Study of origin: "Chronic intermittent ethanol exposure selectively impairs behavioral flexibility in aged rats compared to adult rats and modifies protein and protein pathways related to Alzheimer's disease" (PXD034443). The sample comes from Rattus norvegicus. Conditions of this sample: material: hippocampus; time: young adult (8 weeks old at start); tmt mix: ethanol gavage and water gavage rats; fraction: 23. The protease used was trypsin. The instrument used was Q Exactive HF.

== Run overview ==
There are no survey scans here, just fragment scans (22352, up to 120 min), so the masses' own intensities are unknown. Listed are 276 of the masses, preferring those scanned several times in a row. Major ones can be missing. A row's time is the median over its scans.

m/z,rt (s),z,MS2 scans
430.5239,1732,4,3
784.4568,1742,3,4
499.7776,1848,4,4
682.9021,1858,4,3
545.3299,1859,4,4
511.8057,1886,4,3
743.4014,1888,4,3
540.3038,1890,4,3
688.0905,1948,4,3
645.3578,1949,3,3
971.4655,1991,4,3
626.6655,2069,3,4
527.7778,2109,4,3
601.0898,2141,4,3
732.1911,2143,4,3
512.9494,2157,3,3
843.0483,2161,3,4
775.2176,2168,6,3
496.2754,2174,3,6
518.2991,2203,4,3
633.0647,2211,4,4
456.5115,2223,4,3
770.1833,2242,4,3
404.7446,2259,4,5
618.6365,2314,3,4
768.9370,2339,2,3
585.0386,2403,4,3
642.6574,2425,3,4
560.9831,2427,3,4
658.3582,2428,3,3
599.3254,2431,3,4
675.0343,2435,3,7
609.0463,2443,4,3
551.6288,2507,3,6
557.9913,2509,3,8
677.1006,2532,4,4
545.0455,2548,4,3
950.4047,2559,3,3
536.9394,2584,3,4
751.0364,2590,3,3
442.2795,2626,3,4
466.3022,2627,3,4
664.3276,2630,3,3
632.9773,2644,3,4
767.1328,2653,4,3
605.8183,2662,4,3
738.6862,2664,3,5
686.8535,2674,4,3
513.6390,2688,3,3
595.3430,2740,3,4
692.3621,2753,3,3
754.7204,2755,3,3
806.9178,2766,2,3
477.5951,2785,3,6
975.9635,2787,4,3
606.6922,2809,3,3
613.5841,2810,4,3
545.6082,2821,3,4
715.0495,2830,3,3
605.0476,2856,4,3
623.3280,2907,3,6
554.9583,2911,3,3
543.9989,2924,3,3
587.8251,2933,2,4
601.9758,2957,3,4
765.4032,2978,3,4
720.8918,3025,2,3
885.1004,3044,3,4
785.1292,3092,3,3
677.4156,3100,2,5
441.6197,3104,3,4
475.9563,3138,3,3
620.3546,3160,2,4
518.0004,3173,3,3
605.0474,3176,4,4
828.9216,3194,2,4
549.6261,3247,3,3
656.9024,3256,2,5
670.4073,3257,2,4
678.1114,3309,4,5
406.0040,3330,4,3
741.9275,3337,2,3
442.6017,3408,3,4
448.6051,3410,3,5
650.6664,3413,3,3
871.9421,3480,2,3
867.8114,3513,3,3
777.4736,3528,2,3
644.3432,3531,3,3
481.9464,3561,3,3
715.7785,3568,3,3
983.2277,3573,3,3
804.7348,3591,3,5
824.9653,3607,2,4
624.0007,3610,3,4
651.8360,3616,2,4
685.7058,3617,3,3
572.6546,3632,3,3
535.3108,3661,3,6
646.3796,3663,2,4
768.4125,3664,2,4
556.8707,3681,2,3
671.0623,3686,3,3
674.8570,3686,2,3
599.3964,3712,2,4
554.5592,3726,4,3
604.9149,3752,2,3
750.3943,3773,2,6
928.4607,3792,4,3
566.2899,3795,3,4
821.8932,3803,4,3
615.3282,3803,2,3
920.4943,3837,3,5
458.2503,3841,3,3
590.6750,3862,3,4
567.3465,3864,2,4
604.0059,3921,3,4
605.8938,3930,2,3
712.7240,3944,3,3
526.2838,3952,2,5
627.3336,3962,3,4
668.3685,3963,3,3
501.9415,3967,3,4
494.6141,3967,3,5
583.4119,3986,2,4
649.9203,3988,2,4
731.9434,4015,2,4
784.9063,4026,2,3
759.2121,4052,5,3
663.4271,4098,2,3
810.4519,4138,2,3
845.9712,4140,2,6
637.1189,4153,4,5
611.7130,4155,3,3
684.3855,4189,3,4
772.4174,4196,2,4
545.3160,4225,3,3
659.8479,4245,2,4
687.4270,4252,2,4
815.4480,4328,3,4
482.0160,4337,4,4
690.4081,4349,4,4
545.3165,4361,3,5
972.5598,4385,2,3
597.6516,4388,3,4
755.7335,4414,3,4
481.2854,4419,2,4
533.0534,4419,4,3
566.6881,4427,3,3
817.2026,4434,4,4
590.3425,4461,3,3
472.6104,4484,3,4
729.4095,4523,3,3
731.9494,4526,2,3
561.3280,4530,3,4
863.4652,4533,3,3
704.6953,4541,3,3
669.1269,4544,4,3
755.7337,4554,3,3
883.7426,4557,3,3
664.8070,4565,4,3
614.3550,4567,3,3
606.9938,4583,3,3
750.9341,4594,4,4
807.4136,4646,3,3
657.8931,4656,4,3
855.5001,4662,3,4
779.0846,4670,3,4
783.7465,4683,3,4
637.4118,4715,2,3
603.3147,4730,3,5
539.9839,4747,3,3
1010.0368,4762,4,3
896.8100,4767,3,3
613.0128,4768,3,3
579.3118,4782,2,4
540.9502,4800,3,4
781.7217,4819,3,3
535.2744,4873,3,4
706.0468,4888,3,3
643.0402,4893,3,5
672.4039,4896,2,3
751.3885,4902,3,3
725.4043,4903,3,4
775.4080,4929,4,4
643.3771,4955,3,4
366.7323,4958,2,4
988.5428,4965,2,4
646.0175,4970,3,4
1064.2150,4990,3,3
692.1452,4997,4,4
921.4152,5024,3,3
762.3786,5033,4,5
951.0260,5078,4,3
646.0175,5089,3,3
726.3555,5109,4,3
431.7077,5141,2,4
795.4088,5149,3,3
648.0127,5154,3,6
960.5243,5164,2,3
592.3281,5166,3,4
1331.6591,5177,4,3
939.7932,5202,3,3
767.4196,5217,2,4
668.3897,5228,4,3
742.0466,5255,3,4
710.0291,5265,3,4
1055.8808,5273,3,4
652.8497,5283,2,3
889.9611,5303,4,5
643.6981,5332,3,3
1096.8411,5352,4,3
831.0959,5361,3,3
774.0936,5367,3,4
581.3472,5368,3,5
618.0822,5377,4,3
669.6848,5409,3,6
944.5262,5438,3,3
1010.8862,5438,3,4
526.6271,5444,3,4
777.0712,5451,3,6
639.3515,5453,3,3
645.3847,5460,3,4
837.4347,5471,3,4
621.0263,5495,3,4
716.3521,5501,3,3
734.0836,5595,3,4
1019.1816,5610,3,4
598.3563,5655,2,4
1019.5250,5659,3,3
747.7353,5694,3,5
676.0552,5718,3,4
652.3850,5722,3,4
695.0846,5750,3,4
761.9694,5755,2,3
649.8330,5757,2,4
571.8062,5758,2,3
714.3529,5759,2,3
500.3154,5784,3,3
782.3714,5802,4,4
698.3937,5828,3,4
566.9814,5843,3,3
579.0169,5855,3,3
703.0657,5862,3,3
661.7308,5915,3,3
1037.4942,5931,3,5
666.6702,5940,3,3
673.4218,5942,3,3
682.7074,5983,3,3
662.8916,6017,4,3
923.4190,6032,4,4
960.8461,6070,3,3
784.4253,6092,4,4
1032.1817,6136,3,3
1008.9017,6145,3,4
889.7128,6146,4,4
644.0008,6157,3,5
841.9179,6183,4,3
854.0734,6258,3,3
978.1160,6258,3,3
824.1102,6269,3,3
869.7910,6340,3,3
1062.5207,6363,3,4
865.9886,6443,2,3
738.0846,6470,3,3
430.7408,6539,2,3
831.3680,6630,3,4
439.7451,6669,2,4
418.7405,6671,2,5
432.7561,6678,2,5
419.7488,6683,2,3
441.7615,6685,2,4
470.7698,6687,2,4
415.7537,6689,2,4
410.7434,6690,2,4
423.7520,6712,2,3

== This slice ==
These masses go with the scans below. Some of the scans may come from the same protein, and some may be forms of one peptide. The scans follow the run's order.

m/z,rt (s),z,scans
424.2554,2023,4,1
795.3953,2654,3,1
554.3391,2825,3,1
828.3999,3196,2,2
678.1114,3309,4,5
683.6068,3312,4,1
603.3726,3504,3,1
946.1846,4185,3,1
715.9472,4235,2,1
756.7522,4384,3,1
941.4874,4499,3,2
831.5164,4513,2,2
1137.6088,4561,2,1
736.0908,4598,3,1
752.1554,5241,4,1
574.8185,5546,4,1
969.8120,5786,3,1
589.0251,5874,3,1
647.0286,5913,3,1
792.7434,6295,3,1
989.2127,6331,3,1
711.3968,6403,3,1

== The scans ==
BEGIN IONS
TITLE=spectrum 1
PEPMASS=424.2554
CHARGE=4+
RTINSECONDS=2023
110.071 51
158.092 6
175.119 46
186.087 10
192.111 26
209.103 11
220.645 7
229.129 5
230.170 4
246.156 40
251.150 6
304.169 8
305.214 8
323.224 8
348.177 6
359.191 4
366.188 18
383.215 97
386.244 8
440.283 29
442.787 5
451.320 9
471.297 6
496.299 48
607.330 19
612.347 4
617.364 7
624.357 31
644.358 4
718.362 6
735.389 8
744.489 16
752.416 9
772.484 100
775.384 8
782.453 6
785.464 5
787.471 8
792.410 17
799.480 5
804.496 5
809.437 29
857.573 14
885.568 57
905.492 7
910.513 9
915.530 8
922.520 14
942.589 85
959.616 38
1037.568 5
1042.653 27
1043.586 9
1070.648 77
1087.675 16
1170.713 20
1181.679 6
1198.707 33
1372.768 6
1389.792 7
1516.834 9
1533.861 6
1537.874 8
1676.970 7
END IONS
Annotated peaks: nothing assigned
Call: unassigned

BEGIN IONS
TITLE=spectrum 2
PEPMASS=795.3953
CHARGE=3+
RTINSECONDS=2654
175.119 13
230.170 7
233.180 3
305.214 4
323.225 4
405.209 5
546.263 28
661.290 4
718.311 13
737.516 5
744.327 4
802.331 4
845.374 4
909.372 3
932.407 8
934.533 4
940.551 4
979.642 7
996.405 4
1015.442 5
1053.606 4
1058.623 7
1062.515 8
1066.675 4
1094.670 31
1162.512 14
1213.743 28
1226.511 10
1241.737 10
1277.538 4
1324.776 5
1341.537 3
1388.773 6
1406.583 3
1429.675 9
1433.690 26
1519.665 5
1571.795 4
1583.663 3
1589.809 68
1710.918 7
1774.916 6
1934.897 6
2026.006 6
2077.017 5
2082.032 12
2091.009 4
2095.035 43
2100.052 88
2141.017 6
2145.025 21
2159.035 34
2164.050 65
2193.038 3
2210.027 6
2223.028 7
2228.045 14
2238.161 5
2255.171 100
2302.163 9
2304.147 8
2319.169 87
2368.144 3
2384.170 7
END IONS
Annotated peaks: y1 +R (175.119) | y5 (546.263) | y6 +D (661.290) | y8 +TM(ox) (909.372) | y9 +S (996.405) | b1 +(tmtpro)-K(tmtpro) (737.516) | b3 +LE (979.642) | b4 +D (1094.670) | b5 +F (1241.737) | b6 +M(ox) (1388.773) | y7-CH4SO (744.327) | y8-CH4SO (845.374) | y9-CH4SO (932.407) | y11-CH4SO (1226.511) | y12-CH4SO (1341.537) | y14-CH4SO (1583.663) | b6-CH4SO (1324.776) | b10-CH4SO (1774.916) | b14-NH3 (2193.038) | a4 (1066.675) | a5 (1213.743) | precursor (2384.170) | cleaved tag (305.214)
Call: (tmtpro)-K(tmtpro)LEDFM(ox)STM(ox)DANGER
ID confidence: 90%
Other contenders: nothing close
Source protein: Spectrin beta chain, non-erythrocytic 2 (Sptbn2, Q9QWN8)

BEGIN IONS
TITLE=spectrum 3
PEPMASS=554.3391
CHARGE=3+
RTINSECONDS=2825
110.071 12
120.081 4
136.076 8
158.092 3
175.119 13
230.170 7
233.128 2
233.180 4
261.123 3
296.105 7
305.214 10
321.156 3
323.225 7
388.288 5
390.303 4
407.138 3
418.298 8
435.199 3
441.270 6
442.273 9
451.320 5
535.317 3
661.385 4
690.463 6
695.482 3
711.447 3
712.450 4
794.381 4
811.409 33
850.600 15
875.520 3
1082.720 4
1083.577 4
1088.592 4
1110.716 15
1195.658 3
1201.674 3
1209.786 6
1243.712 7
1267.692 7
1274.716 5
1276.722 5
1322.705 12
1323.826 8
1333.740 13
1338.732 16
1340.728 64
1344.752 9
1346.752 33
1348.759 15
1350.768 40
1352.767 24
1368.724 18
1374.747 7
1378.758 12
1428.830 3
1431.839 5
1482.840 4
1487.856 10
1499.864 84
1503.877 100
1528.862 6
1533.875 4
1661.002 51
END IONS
Annotated peaks: y1 +R (175.119) | y6 (811.409) | y7 +K(tmtpro) (1243.712) | b1 +(tmtpro)-L (418.298) | b2 +K(tmtpro) (850.600) | b4 +PY (1110.716) | b5 +V (1209.786) | b6 +N (1323.826) | y1-NH3 (158.092) | y2-NH3 (321.156) | y3-NH3 (435.199) | y6-NH3 (794.381) | a1 (390.303) | a4 (1082.720) | precursor (1661.002) | imm Y (136.076) | cleaved tag (305.214)
Call: (tmtpro)-LK(tmtpro)PYVNYR
ID confidence: 99%
Other contenders: nothing close
Source protein: Large ribosomal subunit protein mL41 (Mrpl41, Q5BJX1)

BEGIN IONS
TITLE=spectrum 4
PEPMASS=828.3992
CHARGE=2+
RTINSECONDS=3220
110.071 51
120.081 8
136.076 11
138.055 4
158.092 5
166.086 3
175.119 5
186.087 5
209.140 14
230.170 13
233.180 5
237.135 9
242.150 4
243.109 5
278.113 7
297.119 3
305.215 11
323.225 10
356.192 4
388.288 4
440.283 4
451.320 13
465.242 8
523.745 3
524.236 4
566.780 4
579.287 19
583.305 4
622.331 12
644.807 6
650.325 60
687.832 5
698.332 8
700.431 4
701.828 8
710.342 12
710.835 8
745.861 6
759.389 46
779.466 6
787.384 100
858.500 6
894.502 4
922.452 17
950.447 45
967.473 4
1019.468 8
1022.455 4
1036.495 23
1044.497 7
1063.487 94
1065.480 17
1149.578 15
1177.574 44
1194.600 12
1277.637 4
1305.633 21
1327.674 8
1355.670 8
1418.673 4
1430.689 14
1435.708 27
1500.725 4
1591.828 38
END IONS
Annotated peaks: y1 +F (166.086) | b1 +(tmtpro)-C(cam) (465.242) | b2 +N (579.287) | b3 +A (650.325) | b4 +H (787.384) | b5 +Y (950.447) | b7 +NL (1177.574) | b8 +Q (1305.633) | b9^2 +N (710.342) | b10^2 +A (745.861) | b6-H2O^2 (523.745) | b6-NH3^2 (524.236) | b8-NH3^2 (644.807) | b9-NH3^2 (701.828) | a3 (622.331) | a4 (759.389) | a5 (922.452) | a7 (1149.578) | a8 (1277.637) | int(NA-CO) (158.092) | int(NA) (186.087) | int(LQ) (242.150) | int(QN) (243.109) | int(YN) (278.113) | int(NLQ) (356.192) | imm H (110.071) | imm F (120.081) | imm Y (136.076) | cleaved tag (305.215)
Call: (tmtpro)-C(cam)NAHYNLQNAF
ID confidence: 99%
Other contenders: nothing close
Source protein: Spectrin beta chain, non-erythrocytic 2 (Sptbn2, Q9QWN8)

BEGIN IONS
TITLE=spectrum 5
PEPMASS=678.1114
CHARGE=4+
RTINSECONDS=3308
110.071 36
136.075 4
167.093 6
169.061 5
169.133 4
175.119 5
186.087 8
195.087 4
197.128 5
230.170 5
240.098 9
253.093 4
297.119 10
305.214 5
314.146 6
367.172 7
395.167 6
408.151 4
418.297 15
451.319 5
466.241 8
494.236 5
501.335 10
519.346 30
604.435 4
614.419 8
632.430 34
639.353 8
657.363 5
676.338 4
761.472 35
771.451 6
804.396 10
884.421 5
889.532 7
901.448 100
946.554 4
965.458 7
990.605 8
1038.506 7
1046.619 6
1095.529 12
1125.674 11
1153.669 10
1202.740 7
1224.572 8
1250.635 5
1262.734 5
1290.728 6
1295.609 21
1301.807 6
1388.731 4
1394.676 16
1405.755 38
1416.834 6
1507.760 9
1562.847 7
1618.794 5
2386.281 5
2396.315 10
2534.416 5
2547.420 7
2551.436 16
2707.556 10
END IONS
Annotated peaks: y1 +R (175.119) | y6 (676.338) | y8 +GA (804.396) | y9 +P (901.448) | y10 +H (1038.506) | y11 +G (1095.529) | y12 +E (1224.572) | y13 +A (1295.609) | y14 +V (1394.676) | y15 +L (1507.760) | b1 +(tmtpro)-L (418.297) | b2 +T (519.346) | b3 +L (632.430) | b4 +E (761.472) | b5 +Q (889.532) | b6 +G (946.554) | y9-NH3 (884.421) | y16-NH3 (1618.794) | b2-H2O (501.335) | b3-H2O (614.419) | a3 (604.435) | int(GH-CO) (167.093) | int(QG) (186.087) | int(GH) (195.087) | int(QGQ) (314.146) | int(AEGH) (395.167) | imm H (110.071) | cleaved tag (305.214)
Call: (tmtpro)-LTLEQGQQLVAEGHPGANQASTR
ID confidence: 99%
Other contenders: nothing close
Source protein: Spectrin beta chain, non-erythrocytic 2 (Sptbn2, Q9QWN8)

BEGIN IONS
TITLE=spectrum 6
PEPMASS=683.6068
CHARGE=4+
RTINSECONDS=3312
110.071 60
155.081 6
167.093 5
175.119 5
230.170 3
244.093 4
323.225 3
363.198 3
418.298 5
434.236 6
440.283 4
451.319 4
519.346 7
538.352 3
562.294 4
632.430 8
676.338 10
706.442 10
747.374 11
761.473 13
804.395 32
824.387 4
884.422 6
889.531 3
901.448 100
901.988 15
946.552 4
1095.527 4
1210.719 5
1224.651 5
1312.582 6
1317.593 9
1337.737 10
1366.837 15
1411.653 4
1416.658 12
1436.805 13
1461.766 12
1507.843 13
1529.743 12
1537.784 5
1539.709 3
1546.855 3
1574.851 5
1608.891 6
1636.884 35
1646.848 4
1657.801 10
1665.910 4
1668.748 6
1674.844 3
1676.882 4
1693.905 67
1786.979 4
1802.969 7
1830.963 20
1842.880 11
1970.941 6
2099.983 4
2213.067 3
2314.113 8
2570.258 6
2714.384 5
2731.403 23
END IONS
Against scan 5, this peptide measures about 21.98 Da heavier. Recurring here: scan 5's b4, b5, b6, y1, y6, y8, y9 and y11. Shifted by that mass: scan 5's y13 to 1317.593, y14 to 1416.658, y15 to 1529.743.
Annotated peaks: y1 +R (175.119) | y3 +ST (363.198) | y4 +A (434.236) | y5 +Q (562.294) | y6 +N (676.338) | y7 +A (747.374) | y8 +G (804.395) | y9 +P (901.448) | y11 +GH (1095.527) | y13 +AE(na) (1317.593) | y14 +V (1416.658) | y15 +L (1529.743) | y16 +Q (1657.801) | y18 +GQ (1842.880) | y19 +Q (1970.941) | y20 +E (2099.983) | y21 +L (2213.067) | y22 +T (2314.113) | b1 +(tmtpro)-L (418.298) | b2 +T (519.346) | b3 +L (632.430) | b4 +E (761.473) | b5 +Q (889.531) | b6 +G (946.552) | b12 (1636.884) | b13 +G (1693.905) | b14 +H (1830.963) | y9-NH3 (884.422) | b13-NH3 (1676.882) | a12 (1608.891) | a13 (1665.910) | a14 (1802.969) | precursor (2731.403) | int(PG) (155.081) | imm H (110.071)
Call: (tmtpro)-LTLEQGQQLVAEGHPGANQASTR with a sodium ion in place of a proton (+21.982 Da); the site is not settled
ID confidence: 90%
Other contenders: nothing close
Source protein: Spectrin beta chain, non-erythrocytic 2 (Sptbn2, Q9QWN8)

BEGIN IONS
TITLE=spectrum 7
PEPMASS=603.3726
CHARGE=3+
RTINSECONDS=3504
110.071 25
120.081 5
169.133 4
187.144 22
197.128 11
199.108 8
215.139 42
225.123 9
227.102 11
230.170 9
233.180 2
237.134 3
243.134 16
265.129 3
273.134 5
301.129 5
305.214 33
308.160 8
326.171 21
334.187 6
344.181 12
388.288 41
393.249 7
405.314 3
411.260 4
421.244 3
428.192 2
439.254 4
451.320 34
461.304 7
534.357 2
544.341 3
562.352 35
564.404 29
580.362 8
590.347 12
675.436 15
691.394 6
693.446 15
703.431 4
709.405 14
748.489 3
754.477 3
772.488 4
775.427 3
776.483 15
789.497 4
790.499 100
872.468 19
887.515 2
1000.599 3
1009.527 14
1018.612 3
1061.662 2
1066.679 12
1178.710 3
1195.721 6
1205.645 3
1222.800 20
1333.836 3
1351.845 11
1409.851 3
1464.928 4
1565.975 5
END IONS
Annotated peaks: y1 +K(tmtpro) (451.320) | y2 +L (564.404) | y3 +E (693.446) | y4 +P (790.499) | y5 +K(tmtpro) (1222.800) | y6 +E (1351.845) | y7 +L (1464.928) | y8 +T (1565.975) | b2 +EL (243.134) | b3 +T (344.181) | b6 +LEK(tmtpro) (1018.612) | y3-H2O (675.436) | y4-H2O (772.488) | y6-H2O (1333.836) | b2-H2O (225.123) | b3-H2O (326.171) | b4-H2O (439.254) | b6-H2O (1000.599) | a2 (215.139) | int(PE-CO) (199.108) | int(PE) (227.102) | int(EK(tmtpro)-CO) (534.357) | int(EK(tmtpro)-H2O) (544.341) | int(EK(tmtpro)) (562.352) | int(TLEK(tmtpro)) (776.483) | cleaved tag (305.214)
Call: ELTLEK(tmtpro)PELK(tmtpro)
ID confidence: 99%
Other contenders: nothing close
Source protein: Spectrin beta chain, non-erythrocytic 2 (Sptbn2, Q9QWN8)

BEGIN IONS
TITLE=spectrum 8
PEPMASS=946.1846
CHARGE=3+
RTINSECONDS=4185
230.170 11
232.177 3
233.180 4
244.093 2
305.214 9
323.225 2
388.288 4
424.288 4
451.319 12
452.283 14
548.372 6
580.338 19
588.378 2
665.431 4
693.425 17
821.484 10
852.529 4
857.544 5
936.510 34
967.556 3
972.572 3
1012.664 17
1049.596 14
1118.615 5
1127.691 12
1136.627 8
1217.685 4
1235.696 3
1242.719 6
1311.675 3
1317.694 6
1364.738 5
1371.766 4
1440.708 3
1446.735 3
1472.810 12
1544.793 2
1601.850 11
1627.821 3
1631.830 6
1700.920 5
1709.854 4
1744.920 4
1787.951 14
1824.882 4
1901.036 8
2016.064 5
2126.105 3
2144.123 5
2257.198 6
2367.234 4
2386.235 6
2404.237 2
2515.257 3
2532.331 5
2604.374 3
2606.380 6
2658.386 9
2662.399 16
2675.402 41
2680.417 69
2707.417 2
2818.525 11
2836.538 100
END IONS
Annotated peaks: y1 +K(tmtpro) (451.319) | y3 +K(tmtpro)E (1012.664) | y4 +N(deam) (1127.691) | y5 +D (1242.719) | y6 +E (1371.766) | y7 +T (1472.810) | y8 +E (1601.850) | y9 +V (1700.920) | y10 +S (1787.951) | y11 +I (1901.036) | y12 +D (2016.064) | y13 +Q (2144.123) | b1 +(tmtpro)-F (452.283) | b2 +Q (580.338) | b3 +I (693.425) | b4 +Q (821.484) | b5 +D (936.510) | b6 +I (1049.596) | b7 +S (1136.627) | b8 +V (1235.696) | b9 +E (1364.738) | b12 +TED (1709.854) | b13 +N(deam) (1824.882) | b14 +K(tmtpro) (2257.198) | b15 +E (2386.235) | y13-H2O (2126.105) | y15-H2O (2367.234) | b7-H2O (1118.615) | b8-H2O (1217.685) | a1 (424.288) | a3 (665.431) | precursor (2836.538) | int(QD) (244.093) | cleaved tag (305.214)
Call: (tmtpro)-FQIQDISVETEDN(deam)K(tmtpro)EK(tmtpro)
ID confidence: 99%
Other contenders: nothing close
Source protein: Spectrin beta chain, non-erythrocytic 2 (Sptbn2, Q9QWN8)

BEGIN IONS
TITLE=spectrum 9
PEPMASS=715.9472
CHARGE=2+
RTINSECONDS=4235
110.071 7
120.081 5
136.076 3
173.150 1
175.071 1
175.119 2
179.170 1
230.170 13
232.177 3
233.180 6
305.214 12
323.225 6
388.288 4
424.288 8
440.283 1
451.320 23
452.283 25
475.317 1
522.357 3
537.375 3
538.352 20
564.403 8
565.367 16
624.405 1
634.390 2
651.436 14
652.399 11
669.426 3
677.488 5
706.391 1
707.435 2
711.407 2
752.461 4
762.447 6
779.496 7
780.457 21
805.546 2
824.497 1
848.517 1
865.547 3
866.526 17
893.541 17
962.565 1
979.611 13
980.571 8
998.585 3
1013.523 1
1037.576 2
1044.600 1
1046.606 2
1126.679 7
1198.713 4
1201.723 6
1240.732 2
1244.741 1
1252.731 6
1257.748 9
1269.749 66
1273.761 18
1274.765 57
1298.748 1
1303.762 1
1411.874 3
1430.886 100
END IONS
Annotated peaks: y1 +K(tmtpro) (451.320) | y2 +S (538.352) | y3 +L (651.436) | y4 +Q (779.496) | y5 +S (866.526) | y6 +L (979.611) | b1 +(tmtpro)-F (452.283) | b2 +L (565.367) | b3 +S (652.399) | b4 +Q (780.457) | b5 +L (893.541) | b6 +S (980.571) | y5-H2O (848.517) | b3-H2O (634.390) | b4-H2O (762.447) | b6-H2O (962.565) | a1 (424.288) | a2 (537.375) | a3 (624.405) | a4 (752.461) | a5 (865.547) | precursor-NH3^2 (707.435) | precursor (1430.886) | imm F (120.081) | cleaved tag (305.214)
Call: (tmtpro)-FLSQLSK(tmtpro)
ID confidence: 99%
Other contenders: nothing close
Source protein: Son of sevenless homolog 1 (Drosophila) (Sos1, A6H9Q3)

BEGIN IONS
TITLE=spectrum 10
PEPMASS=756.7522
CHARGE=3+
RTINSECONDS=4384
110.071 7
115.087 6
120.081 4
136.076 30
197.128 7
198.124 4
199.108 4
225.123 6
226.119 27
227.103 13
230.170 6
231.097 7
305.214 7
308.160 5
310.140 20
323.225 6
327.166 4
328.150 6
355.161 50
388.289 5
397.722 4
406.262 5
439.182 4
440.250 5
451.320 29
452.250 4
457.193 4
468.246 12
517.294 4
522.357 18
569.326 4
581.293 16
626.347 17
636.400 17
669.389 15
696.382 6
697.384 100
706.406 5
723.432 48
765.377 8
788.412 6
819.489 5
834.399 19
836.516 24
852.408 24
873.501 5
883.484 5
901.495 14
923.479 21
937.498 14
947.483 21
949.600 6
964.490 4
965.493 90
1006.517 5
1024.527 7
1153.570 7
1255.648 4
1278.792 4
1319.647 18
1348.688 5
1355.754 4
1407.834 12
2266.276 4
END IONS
Annotated peaks: y1 +K(tmtpro) (451.320) | y2 +A (522.357) | y3 +N (636.400) | y4 +S (723.432) | y5 +I (836.516) | y6 +I (949.600) | b1 +(tmtpro)-M(ox) (452.250) | b2 +E (581.293) | b4 +PS (765.377) | b5 +S (852.408) | b6 +L (965.493) | b9 +PQE (1319.647) | y4-NH3 (706.406) | y5-NH3 (819.489) | b2-CH4SO (517.294) | b5-CH4SO (788.412) | b5-H2O (834.399) | b6-CH4SO (901.495) | b6-H2O (947.483) | b9-CH4SO (1255.648) | a6 (937.498) | int(PQ-CO) (198.124) | int(EP-CO) (199.108) | int(PQ) (226.119) | int(EP) (227.103) | int(PQE) (355.161) | int(LPQE) (468.246) | cleaved tag (305.214)
Call: (tmtpro)-M(ox)EPSSLPQEIISNAK(tmtpro)
ID confidence: 99%
Other contenders: nothing close
Source protein: Voltage-dependent R-type calcium channel subunit alpha-1E (Cacna1e, Q07652)

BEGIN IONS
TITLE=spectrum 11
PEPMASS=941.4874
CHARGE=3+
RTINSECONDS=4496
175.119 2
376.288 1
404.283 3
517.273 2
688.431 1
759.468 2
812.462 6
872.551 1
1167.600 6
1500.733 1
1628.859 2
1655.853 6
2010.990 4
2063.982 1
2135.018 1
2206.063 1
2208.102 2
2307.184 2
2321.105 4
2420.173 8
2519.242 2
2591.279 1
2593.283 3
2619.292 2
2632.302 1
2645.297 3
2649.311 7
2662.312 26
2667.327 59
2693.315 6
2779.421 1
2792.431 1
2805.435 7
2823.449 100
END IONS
Annotated peaks: y1 +R (175.119) | y5 (517.273) | y8 +PVV (812.462) | y11 +PEE (1167.600) | y21 (2063.982) | y22 +A (2135.018) | y23 +A (2206.063) | b1 +(tmtpro)-V (404.283) | b4 +VNA (688.431) | b5 +A (759.468) | b6 +I (872.551) | b15 (1655.853) | b18 +PEE (2010.990) | a1 (376.288)
Call: (tmtpro)-VVNAAIATASSASGEPEEPVVPSASR, carrying a sodium ion in place of a proton (+21.982 Da) at an undetermined site
ID confidence: 40%
Other contenders: nothing close
Source protein: Spectrin beta chain, non-erythrocytic 2 (Sptbn2, Q9QWN8), if the peptide is right

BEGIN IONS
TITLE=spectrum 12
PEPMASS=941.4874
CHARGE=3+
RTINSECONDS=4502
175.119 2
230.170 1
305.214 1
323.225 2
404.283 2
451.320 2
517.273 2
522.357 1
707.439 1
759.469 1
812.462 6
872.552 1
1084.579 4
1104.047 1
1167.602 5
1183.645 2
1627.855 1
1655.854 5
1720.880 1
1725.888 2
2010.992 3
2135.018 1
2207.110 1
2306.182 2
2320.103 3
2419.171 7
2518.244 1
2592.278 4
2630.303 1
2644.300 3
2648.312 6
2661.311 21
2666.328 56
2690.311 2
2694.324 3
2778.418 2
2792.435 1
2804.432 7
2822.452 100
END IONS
Annotated peaks: y1 +R (175.119) | y5 (517.273) | y8 +PVV (812.462) | y11 +PEE (1167.602) | y22 (2135.018) | y24 +NA (2320.103) | y25 +V (2419.171) | b1 +(tmtpro)-V (404.283) | b5 (759.469) | b6 +I (872.552) | b15 (1655.854) | b18 +PEE (2010.992) | b20 +PV (2207.110) | b21 +V (2306.182) | b25-H2O (2630.303) | a15 (1627.855) | precursor (2822.452) | cleaved tag (305.214)
Call: (tmtpro)-VVNAAIATASSASGEPEEPVVPSASR + a sodium ion in place of a proton (+21.982 Da) (site open)
ID confidence: 40%
Other contenders: nothing close
Source protein: Spectrin beta chain, non-erythrocytic 2 (Sptbn2, Q9QWN8), if the peptide is right

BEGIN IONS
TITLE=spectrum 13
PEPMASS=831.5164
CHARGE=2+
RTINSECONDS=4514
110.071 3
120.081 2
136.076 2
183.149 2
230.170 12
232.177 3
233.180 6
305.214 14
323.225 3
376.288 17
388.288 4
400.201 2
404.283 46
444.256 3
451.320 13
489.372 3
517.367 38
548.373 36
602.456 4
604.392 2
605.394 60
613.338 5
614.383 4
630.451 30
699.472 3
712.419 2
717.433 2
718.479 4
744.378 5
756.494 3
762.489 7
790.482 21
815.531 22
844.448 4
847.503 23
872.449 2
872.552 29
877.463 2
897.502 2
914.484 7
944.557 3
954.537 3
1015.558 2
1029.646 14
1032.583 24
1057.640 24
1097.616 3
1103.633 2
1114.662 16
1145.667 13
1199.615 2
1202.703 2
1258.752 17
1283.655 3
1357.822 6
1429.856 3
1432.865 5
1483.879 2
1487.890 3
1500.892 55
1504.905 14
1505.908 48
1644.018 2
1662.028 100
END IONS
Annotated peaks: y1 +K(tmtpro) (451.320) | y2 +P (548.373) | y3 +G (605.394) | y4 +I (718.479) | y5 +P (815.531) | y6 +G (872.552) | y7 +C(cam) (1032.583) | y8 +L (1145.667) | y9 +L (1258.752) | b1 +(tmtpro)-V (404.283) | b2 +L (517.367) | b3 +L (630.451) | b4 +C(cam) (790.482) | b5 +G (847.503) | b6 +P (944.557) | b7 +I (1057.640) | b8 +G (1114.662) | y7-NH3 (1015.558) | a1 (376.288) | a2 (489.372) | a3 (602.456) | a4 (762.489) | a7 (1029.646) | precursor (1662.028) | cleaved tag (305.214)
Call: (tmtpro)-VLLC(cam)GPIGPK(tmtpro)
ID confidence: 99%
Other contenders: nothing close
Source protein: ADP-dependent glucokinase (Adpgk, G3V784)
Likely interfering peptide: (tmtpro)-NHGMVALGDTVEEAFYK(tmtpro) (3+, m/z 830.44): b3 (613.338) | y2 (614.383) | b4 (744.378) | b6 (914.484) | b9 (1199.615)

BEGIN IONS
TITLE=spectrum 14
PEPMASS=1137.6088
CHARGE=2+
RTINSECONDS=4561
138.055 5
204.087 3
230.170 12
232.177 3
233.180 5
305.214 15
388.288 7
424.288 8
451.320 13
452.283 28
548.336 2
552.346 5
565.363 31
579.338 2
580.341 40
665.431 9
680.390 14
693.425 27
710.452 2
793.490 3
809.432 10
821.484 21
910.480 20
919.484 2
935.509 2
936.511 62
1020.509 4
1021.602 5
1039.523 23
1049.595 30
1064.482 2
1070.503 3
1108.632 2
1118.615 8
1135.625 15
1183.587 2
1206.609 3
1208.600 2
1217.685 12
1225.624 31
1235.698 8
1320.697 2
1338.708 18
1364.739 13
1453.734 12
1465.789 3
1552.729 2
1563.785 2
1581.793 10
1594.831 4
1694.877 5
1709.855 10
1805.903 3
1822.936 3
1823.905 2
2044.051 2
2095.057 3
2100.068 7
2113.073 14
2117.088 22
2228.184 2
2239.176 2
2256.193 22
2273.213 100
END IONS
Relative to scan 8, the neutral mass is about 562.33 Da lighter. The peaks in common include that scan's b3, b4, b5, b6, b8, b9, b12 and y1. Shifted by that mass: that scan's b15 to 1823.905 (b13 here), y4 to 565.363 (y2 here), y5 to 680.390 (y3 here), y6 to 809.432 (y4 here), y7 to 910.480 (y5 here).
Annotated peaks: y1 +K(tmtpro) (451.320) | y2 +N (565.363) | y3 +D (680.390) | y4 +E (809.432) | y5 +T (910.480) | y6 +E (1039.523) | y8 +SV (1225.624) | y9 +I (1338.708) | y10 +D (1453.734) | y11 +Q (1581.793) | y12 +I (1694.877) | y13 +Q (1822.936) | b1 +(tmtpro)-F (452.283) | b2 +Q (580.341) | b3 +I (693.425) | b4 +Q (821.484) | b5 +D (936.511) | b6 +I (1049.595) | b8 +SV (1235.698) | b9 +E (1364.739) | b10 +T (1465.789) | b11 +E (1594.831) | b12 +D (1709.855) | b13 +N (1823.905) | y2-NH3 (548.336) | y8-NH3 (1208.600) | y9-H2O (1320.697) | y11-H2O (1563.785) | b5-NH3 (919.484) | b7-H2O (1118.615) | b8-H2O (1217.685) | b13-H2O (1805.903) | a1 (424.288) | a2 (552.346) | a3 (665.431) | a4 (793.490) | a6 (1021.602) | cleaved tag (305.214)
Call: (tmtpro)-FQIQDISVETEDNK(tmtpro)
ID confidence: 99%
Other contenders: nothing close
Source protein: Spectrin beta chain, non-erythrocytic 2 (Sptbn2, Q9QWN8)

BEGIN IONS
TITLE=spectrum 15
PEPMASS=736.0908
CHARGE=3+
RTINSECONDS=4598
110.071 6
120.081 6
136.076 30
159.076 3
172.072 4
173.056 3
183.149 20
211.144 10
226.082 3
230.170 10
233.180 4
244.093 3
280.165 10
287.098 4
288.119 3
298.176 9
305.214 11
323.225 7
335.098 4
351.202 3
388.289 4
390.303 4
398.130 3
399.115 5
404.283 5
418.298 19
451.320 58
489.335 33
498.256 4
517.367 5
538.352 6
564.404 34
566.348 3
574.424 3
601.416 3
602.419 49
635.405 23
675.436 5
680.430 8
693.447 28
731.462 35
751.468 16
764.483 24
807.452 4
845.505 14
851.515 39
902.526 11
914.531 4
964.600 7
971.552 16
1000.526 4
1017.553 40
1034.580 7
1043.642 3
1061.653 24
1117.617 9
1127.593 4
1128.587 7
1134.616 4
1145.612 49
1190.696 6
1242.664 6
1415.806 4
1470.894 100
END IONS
Annotated peaks: y1 +K(tmtpro) (451.320) | y2 +L (564.404) | y3 +E (693.447) | y4 +A (764.483) | y5 +S (851.515) | y6 +L (964.600) | y7 +P (1061.653) | b1 +(tmtpro)-I (418.298) | b2 +A (489.335) | b3 +I (602.419) | b4 +E (731.462) | b5 +N (845.505) | b6 +G (902.526) | b7 +D (1017.553) | b8 +Q (1145.612) | b9 +P (1242.664) | y3-H2O (675.436) | y7-H2O (1043.642) | b7-NH3 (1000.526) | b8-H2O (1127.593) | b8-NH3 (1128.587) | a1 (390.303) | a3 (574.424) | a8 (1117.617) | int(SA) (159.076) | int(NG) (172.072) | int(GD) (173.056) | int(PL-CO) (183.149) | int(PL) (211.144) | int(EN-H2O) (226.082) | int(EN) (244.093) | int(PLS-H2O) (280.165) | int(NGD) (287.098) | int(SAE) (288.119) | int(PLS) (298.176) | int(PLSAE) (498.256) | cleaved tag (305.214)
Call: (tmtpro)-IAIENGDQPLSAELK(tmtpro)
ID confidence: 99%
Other contenders: nothing close
Source protein: Son of sevenless homolog 1 (Drosophila) (Sos1, A6H9Q3)

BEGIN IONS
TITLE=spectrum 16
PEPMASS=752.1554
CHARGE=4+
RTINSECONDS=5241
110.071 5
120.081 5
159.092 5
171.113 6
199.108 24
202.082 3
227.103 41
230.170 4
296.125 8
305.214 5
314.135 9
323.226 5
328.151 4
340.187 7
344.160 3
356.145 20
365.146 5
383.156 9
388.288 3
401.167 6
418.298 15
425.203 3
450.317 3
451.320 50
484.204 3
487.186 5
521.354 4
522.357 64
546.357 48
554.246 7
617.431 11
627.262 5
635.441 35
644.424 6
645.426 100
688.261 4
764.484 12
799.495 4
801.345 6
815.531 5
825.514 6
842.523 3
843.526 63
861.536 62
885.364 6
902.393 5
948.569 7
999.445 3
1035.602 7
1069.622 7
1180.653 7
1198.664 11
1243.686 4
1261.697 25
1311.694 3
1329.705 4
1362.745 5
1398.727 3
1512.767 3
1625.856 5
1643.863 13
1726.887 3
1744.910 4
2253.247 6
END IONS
Annotated peaks: y1 +K(tmtpro) (451.320) | y2 +A (522.357) | y3 +L (635.441) | y4 +E (764.484) | y5 +P (861.536) | y6 +S (948.569) | y7 +S (1035.602) | y9 +PE (1261.697) | y10 +T (1362.745) | b1 +(tmtpro)-L (418.298) | b2 +Q (546.357) | b3 +V (645.426) | b5 +PT (843.526) | b7 +PE (1069.622) | b8 +E (1198.664) | b9 +M (1329.705) | b12 +SNL (1643.863) | b13 +T (1744.910) | y9-H2O (1243.686) | b5-H2O (825.514) | b8-H2O (1180.653) | b9-H2O (1311.694) | b10-H2O (1398.727) | b11-H2O (1512.767) | b12-H2O (1625.856) | b13-H2O (1726.887) | a3 (617.431) | a5 (815.531) | int(PT-CO) (171.113) | int(PT) (199.108) | int(SN) (202.082) | int(PE) (227.103) | int(PES-H2O) (296.125) | int(PES) (314.135) | int(TPE) (328.151) | int(PEL) (340.187) | int(PEE) (356.145) | int(PESS) (401.167) | int(PTPE) (425.203) | int(PEEM) (487.186) | int(PTPEE) (554.246) | int(PESSPE) (627.262) | int(PEEMSN) (688.261) | cleaved tag (305.214)
Call: (tmtpro)-LQVPTPEEMSNLTPESSPELAK(tmtpro)
ID confidence: 99%
Other contenders: nothing close
Source protein: BR serine/threonine kinase 2 (Brsk2, A0A8I6ABA6)

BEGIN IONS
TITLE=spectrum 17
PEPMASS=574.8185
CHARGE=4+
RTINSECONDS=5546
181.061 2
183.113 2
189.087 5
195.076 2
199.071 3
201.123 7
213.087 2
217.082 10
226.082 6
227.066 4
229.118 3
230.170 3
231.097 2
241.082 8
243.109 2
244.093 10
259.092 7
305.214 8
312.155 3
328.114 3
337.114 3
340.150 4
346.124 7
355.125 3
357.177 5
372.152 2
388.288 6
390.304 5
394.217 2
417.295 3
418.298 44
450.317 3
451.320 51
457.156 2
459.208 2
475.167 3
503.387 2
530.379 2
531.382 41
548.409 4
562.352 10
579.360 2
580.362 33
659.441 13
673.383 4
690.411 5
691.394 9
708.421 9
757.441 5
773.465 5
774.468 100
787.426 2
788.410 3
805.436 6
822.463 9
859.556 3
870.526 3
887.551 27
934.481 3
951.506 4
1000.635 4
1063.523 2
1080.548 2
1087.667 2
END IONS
Annotated peaks: y1 +K(tmtpro) (451.320) | y2 +E (580.362) | y3 +Q (708.421) | y4 +N (822.463) | y5 +E (951.506) | y6 +E (1080.548) | b1 +(tmtpro)-L (418.298) | b2 +L (531.382) | b3 +Q (659.441) | b4 +D (774.468) | b5 +L (887.551) | b6 +L (1000.635) | b7 +S (1087.667) | y2-H2O (562.352) | y3-H2O (690.411) | y3-NH3 (691.394) | y4-NH3 (805.436) | y5-NH3 (934.481) | y6-NH3 (1063.523) | b4-NH3 (757.441) | b5-NH3 (870.526) | a1 (390.304) | a2 (503.387) | a5 (859.556) | int(LS-H2O) (183.113) | int(SE-CO) (189.087) | int(SE-H2O) (199.071) | int(LS) (201.123) | int(SE) (217.082) | int(DL) (229.118) | int(EE-CO) (231.097) | int(EE-H2O) (241.082) | int(NQ) (243.109) | int(QD) (244.093) | int(EE) (259.092) | int(SEE-H2O) (328.114) | int(SEE) (346.124) | int(LQD) (357.177) | int(ENQ) (372.152) | int(LSEE) (459.208) | int(SEEE) (475.167) | cleaved tag (305.214)
Call: (tmtpro)-LLQDLLSEEENQEK(tmtpro)
ID confidence: 99%
Other contenders: nothing close
Source protein: BR serine/threonine kinase 2 (Brsk2, A0A8I6ABA6)

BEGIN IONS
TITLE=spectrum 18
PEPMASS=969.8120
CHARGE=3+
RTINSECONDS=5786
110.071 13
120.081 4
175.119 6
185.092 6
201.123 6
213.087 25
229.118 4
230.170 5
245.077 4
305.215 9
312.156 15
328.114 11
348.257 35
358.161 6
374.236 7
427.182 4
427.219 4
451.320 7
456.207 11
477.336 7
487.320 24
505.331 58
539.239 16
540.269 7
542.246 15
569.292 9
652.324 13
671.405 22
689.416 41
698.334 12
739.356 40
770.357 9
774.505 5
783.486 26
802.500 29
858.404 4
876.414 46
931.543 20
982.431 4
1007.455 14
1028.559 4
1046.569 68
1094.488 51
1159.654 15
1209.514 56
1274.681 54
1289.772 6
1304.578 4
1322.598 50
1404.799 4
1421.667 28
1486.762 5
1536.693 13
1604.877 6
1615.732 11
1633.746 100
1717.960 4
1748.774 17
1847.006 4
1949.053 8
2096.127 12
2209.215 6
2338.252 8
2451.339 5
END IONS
Annotated peaks: y1 +R (175.119) | y4 +GC(cam)F (539.239) | y5 +L (652.324) | y6 +S (739.356) | y7 +H (876.414) | y8 +M (1007.455) | y9 +S (1094.488) | y10 +D (1209.514) | y11 +L (1322.598) | y12 +V (1421.667) | y13 +D (1536.693) | y14 +P (1633.746) | y15 +D (1748.774) | b2 +(tmtpro)-SL (505.331) | b4 +PS (689.416) | b5 +L (802.500) | b6 +E (931.543) | b7 +D (1046.569) | b8 +I (1159.654) | b9 +D (1274.681) | b11 +PD (1486.762) | y7-H2O (858.404) | y11-H2O (1304.578) | y14-H2O (1615.732) | b2-H2O (487.320) | b4-H2O (671.405) | b7-H2O (1028.559) | a2 (477.336) | a5 (774.505) | int(PS) (185.092) | int(SL) (201.123) | int(DP) (213.087) | int(DI) (229.118) | int(ED) (245.077) | int(PDV) (312.156) | int(DPD) (328.114) | int(LED) (358.161) | int(DPDV) (427.182) | int(PSLE) (427.219) | int(PDVLD) (540.269) | int(PSLED) (542.246) | imm H (110.071) | imm F (120.081) | cleaved tag (305.215)
Call: (tmtpro)-SLPSLEDIDPDVLDSMHSLGC(cam)FR
ID confidence: 99%
Other contenders: nothing close
Source protein: BR serine/threonine kinase 2 (Brsk2, A0A8I6ABA6)

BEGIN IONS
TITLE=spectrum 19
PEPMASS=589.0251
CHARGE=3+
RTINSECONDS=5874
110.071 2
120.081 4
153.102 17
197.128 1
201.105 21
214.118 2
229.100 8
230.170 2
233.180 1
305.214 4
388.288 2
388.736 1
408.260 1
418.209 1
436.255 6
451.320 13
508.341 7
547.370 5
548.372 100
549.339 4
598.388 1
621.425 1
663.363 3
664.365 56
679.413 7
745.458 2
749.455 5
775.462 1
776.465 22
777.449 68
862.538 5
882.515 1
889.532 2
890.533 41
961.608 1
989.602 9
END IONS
Annotated peaks: y1 +K(tmtpro) (451.320) | y2 +P (548.372) | y3 +M (679.413) | y4 +P (776.465) | y4^2 (388.736) | b1 +(tmtpro)-M (436.255) | b2 +L (549.339) | b3 +D (664.365) | b4 +L (777.449) | b5 +L (890.533) | b6 +V (989.602) | a1 (408.260) | a4 (749.455) | a5 (862.538) | a6 (961.608) | int(VP) (197.128) | int(PM-CO) (201.105) | int(PM) (229.100) | cleaved tag (305.214)
Call: (tmtpro)-MLDLLVPMPK(tmtpro)
ID confidence: 99%
Other contenders: nothing close
Source protein: Voltage-dependent R-type calcium channel subunit alpha-1E (Cacna1e, Q07652)

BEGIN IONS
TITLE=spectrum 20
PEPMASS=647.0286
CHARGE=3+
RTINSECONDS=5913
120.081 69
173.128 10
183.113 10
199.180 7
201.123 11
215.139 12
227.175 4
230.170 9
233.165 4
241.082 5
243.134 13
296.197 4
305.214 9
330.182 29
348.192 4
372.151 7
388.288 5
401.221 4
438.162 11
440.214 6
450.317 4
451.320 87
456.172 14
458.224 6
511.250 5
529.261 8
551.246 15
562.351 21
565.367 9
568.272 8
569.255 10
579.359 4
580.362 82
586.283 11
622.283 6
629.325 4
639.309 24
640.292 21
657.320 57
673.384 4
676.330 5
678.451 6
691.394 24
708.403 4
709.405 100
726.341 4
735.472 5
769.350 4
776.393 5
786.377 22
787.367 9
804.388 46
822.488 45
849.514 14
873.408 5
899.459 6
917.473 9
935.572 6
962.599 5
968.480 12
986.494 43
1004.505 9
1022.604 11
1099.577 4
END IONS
Annotated peaks: y1 +K(tmtpro) (451.320) | y2 +E (580.362) | y3 +E (709.405) | y4 +L (822.488) | y5 +L (935.572) | y6 +S (1022.604) | b4 (372.151) | b6 +TL (586.283) | b7 +A (657.320) | b8 +F (804.388) | b9 +I (917.473) | b10 +S (1004.505) | y2-H2O (562.351) | y3-H2O (691.394) | b5-NH3 (456.172) | b6-H2O (568.272) | b6-NH3 (569.255) | b7-H2O (639.309) | b7-NH3 (640.292) | b8-H2O (786.377) | b8-NH3 (787.367) | b9-H2O (899.459) | b10-H2O (986.494) | b11-H2O (1099.577) | a7 (629.325) | a8 (776.393) | int(IS-CO) (173.128) | int(IS-H2O) (183.113) | int(LL-CO) (199.180) | int(IS) (201.123) | int(TL) (215.139) | int(LL) (227.175) | int(LE) (243.134) | int(FIS-H2O) (330.182) | int(FIS) (348.192) | imm F (120.081) | cleaved tag (305.214)
Call: QGADTLAFISLLEEK(tmtpro)
ID confidence: 99%
Other contenders: nothing close
Source protein: Metaxin-1 (Mtx1, A0A0G2JU49)

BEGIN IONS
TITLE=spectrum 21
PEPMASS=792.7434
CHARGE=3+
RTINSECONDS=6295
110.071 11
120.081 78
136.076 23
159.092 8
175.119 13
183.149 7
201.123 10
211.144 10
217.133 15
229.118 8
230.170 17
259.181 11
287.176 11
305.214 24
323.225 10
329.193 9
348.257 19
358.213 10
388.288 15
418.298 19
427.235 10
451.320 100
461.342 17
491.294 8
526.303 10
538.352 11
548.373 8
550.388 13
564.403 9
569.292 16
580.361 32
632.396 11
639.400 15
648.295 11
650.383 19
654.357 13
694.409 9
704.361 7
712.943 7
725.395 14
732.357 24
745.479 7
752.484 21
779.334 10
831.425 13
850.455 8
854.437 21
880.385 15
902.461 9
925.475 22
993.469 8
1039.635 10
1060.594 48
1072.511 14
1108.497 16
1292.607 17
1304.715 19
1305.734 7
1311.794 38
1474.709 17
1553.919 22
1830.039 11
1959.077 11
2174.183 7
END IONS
Annotated peaks: y1 +R (175.119) | y3 +PG (329.193) | y7 (850.455) | y9 +PL (1060.594) | y11 +PF (1304.715) | b1 +(tmtpro)-W (491.294) | b2 +Y (654.357) | b3 +A (725.395) | b4 +E (854.437) | b5 +A (925.475) | b6 +M(ox) (1072.511) | int(FPL) (358.213) | imm F (120.081) | imm Y (136.076) | imm W (159.092) | cleaved tag (305.214)
Call: (tmtpro)-WYAEAM(ox)PFPLNFFLPGR
ID confidence: 99%
Other contenders: nothing close
Source protein: Metaxin-1 (Mtx1, A0A0G2JU49)

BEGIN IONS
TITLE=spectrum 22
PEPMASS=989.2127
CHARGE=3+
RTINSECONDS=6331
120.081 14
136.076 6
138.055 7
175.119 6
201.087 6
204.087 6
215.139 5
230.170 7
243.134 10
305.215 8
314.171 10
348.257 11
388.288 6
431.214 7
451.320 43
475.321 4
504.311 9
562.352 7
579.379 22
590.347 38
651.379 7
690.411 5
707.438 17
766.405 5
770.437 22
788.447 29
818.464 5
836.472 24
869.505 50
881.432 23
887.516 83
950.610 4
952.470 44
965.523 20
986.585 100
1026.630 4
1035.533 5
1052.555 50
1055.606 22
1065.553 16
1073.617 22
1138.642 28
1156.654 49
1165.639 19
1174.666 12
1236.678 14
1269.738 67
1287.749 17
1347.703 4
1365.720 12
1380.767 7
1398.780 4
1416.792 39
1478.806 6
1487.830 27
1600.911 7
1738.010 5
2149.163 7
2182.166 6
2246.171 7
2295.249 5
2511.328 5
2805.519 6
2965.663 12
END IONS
Annotated peaks: y1 +K(tmtpro) (451.320) | y2 +Q (579.379) | y3 +Q (707.438) | y4 +E (836.472) | y5 +E (965.523) | y6 +S (1052.555) | y7 +L (1165.639) | y8 +A (1236.678) | y9 +E (1365.720) | y10 +L (1478.806) | b2 +(tmtpro)-GL (475.321) | b3 +D (590.347) | b5 +PT (788.447) | b6 +V (887.516) | b7 +V (986.585) | b8 +S (1073.617) | b9 +T (1174.666) | b10 +L (1287.749) | b11 +E (1416.792) | b12 +A (1487.830) | b13 +L (1600.911) | y3-NH3 (690.411) | y4-H2O (818.464) | y6-NH3 (1035.533) | y9-H2O (1347.703) | b5-H2O (770.437) | b6-H2O (869.505) | b8-H2O (1055.606) | b9-H2O (1156.654) | b10-H2O (1269.738) | b11-H2O (1398.780) | a3 (562.352) | int(EA) (201.087) | int(TL) (215.139) | int(LE) (243.134) | int(LEA) (314.171) | int(STLE) (431.214) | cleaved tag (305.215)
Call: (tmtpro)-GLDPTVVSTLEALEALSEEQQK(tmtpro)
ID confidence: 99%
Other contenders: nothing close
Source protein: FERM and PDZ domain-containing protein 4 (Frmpd4, A0A8I6ALA6)
Likely interfering peptide: (tmtpro)-QAFDDAIAELDTLNEDSYK(tmtpro)DSTLIM(ox)QLLR (4+, m/z 989.01): y1 (175.119) | b2 (504.311) | b3 (651.379) | b4 (766.405) | b5 (881.432) | b6 (952.470) | b7 (1065.553) | y16 (2246.171)

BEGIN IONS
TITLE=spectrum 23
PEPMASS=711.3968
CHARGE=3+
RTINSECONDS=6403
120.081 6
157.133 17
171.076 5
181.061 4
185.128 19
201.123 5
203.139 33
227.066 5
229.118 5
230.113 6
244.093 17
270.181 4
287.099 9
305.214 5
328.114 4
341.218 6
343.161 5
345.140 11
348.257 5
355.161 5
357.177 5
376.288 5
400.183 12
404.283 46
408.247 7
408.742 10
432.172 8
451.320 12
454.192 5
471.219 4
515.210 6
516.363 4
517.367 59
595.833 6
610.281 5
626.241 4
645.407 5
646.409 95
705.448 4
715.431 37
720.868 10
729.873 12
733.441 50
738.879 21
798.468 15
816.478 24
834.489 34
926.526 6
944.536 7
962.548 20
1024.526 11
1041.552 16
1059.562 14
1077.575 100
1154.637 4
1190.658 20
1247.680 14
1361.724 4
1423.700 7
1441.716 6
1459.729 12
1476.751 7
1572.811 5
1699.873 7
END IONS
Annotated peaks: y2 +AL (203.139) | b1 +(tmtpro)-V (404.283) | b2 +I (517.367) | b3 +E (646.409) | b4 +S (733.441) | b5 +T (834.489) | b6 +Q (962.548) | b7 +D (1077.575) | b8 +L (1190.658) | b9 +G (1247.680) | b10 +N (1361.724) | b11 +D (1476.751) | y2-H2O (185.128) | b4-H2O (715.431) | b5-H2O (816.478) | b6-H2O (944.536) | b7-H2O (1059.562) | b11-NH3 (1459.729) | b12-NH3 (1572.811) | b14-H2O (1699.873) | a1 (376.288) | a4 (705.448) | int(DL-CO) (201.123) | int(DL) (229.118) | int(TQ) (230.113) | int(QD) (244.093) | int(GVL) (270.181) | int(GND) (287.099) | int(LAGV) (341.218) | int(NDL) (343.161) | int(TQD) (345.140) | int(QDL) (357.177) | int(DLGN) (400.183) | int(STQD) (432.172) | cleaved tag (305.214)
Call: (tmtpro)-VIESTQDLGNDLAGVLAL
ID confidence: 99%
Other contenders: nothing close
Source protein: Spectrin beta chain, non-erythrocytic 2 (Sptbn2, Q9QWN8)

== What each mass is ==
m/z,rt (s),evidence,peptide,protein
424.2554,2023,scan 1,unknown,-
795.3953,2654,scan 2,(tmtpro)-K(tmtpro)LEDFM(ox)STM(ox)DANGER,Sptbn2
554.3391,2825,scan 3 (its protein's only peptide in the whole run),(tmtpro)-LK(tmtpro)PYVNYR,Mrpl41 (rests on one peptide)
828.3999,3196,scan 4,(tmtpro)-C(cam)NAHYNLQNAF,Sptbn2
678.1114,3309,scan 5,(tmtpro)-LTLEQGQQLVAEGHPGANQASTR,Sptbn2
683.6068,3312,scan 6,"(tmtpro)-LTLEQGQQLVAEGHPGANQASTR and a sodium ion in place of a proton (+21.982 Da), position not fixed by the fragments",Sptbn2
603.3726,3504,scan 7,ELTLEK(tmtpro)PELK(tmtpro),Sptbn2
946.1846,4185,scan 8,(tmtpro)-FQIQDISVETEDN(deam)K(tmtpro)EK(tmtpro),Sptbn2
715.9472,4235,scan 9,(tmtpro)-FLSQLSK(tmtpro),Sos1
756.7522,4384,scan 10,(tmtpro)-M(ox)EPSSLPQEIISNAK(tmtpro),Cacna1e
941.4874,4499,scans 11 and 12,"(tmtpro)-VVNAAIATASSASGEPEEPVVPSASR plus a sodium ion in place of a proton (+21.982 Da), site not determined (only a guess)","Sptbn2, if the peptide is right"
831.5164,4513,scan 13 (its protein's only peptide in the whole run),(tmtpro)-VLLC(cam)GPIGPK(tmtpro),Adpgk (rests on one peptide)
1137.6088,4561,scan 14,(tmtpro)-FQIQDISVETEDNK(tmtpro),Sptbn2
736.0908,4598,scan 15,(tmtpro)-IAIENGDQPLSAELK(tmtpro),Sos1
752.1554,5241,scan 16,(tmtpro)-LQVPTPEEMSNLTPESSPELAK(tmtpro),Brsk2
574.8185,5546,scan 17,(tmtpro)-LLQDLLSEEENQEK(tmtpro),Brsk2
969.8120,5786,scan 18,(tmtpro)-SLPSLEDIDPDVLDSMHSLGC(cam)FR,Brsk2
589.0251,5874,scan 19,(tmtpro)-MLDLLVPMPK(tmtpro),Cacna1e
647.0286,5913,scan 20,QGADTLAFISLLEEK(tmtpro),Mtx1
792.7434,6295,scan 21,(tmtpro)-WYAEAM(ox)PFPLNFFLPGR,Mtx1
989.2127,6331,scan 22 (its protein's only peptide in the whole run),(tmtpro)-GLDPTVVSTLEALEALSEEQQK(tmtpro),Frmpd4 (rests on one peptide)
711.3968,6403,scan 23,(tmtpro)-VIESTQDLGNDLAGVLAL,Sptbn2

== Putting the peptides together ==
- Scans 2, 4, 5, 6, 7, 8, 14 and 23: 7 peptides of Spectrin beta chain, non-erythrocytic 2 (Sptbn2, Q9QWN8). These scans cover residues 160-175, 231-241, 699-721, 980-997, 1213-1227 and 1342-1351 of its 2388 residues. Scans 11 and 12 may belong here too.
- Scans 9 and 15: 2 peptides of Son of sevenless homolog 1 (Drosophila) (Sos1, A6H9Q3). These scans cover residues 311-317 and 661-675 of its 1319 residues.
- Scans 10 and 19: 2 peptides of Voltage-dependent R-type calcium channel subunit alpha-1E (Cacna1e, Q07652). These scans cover residues 1802-1811 and 1854-1868 of its 2222 residues.
- Scans 16, 17 and 18: 3 peptides of BR serine/threonine kinase 2 (Brsk2, A0A8I6ABA6). These scans cover residues 292-314, 319-332 and 620-641 of its 797 residues.
- Scans 20 and 21: 2 peptides of Metaxin-1 (Mtx1, A0A0G2JU49). These scans cover residues 243-257 and 280-296 of its 472 residues.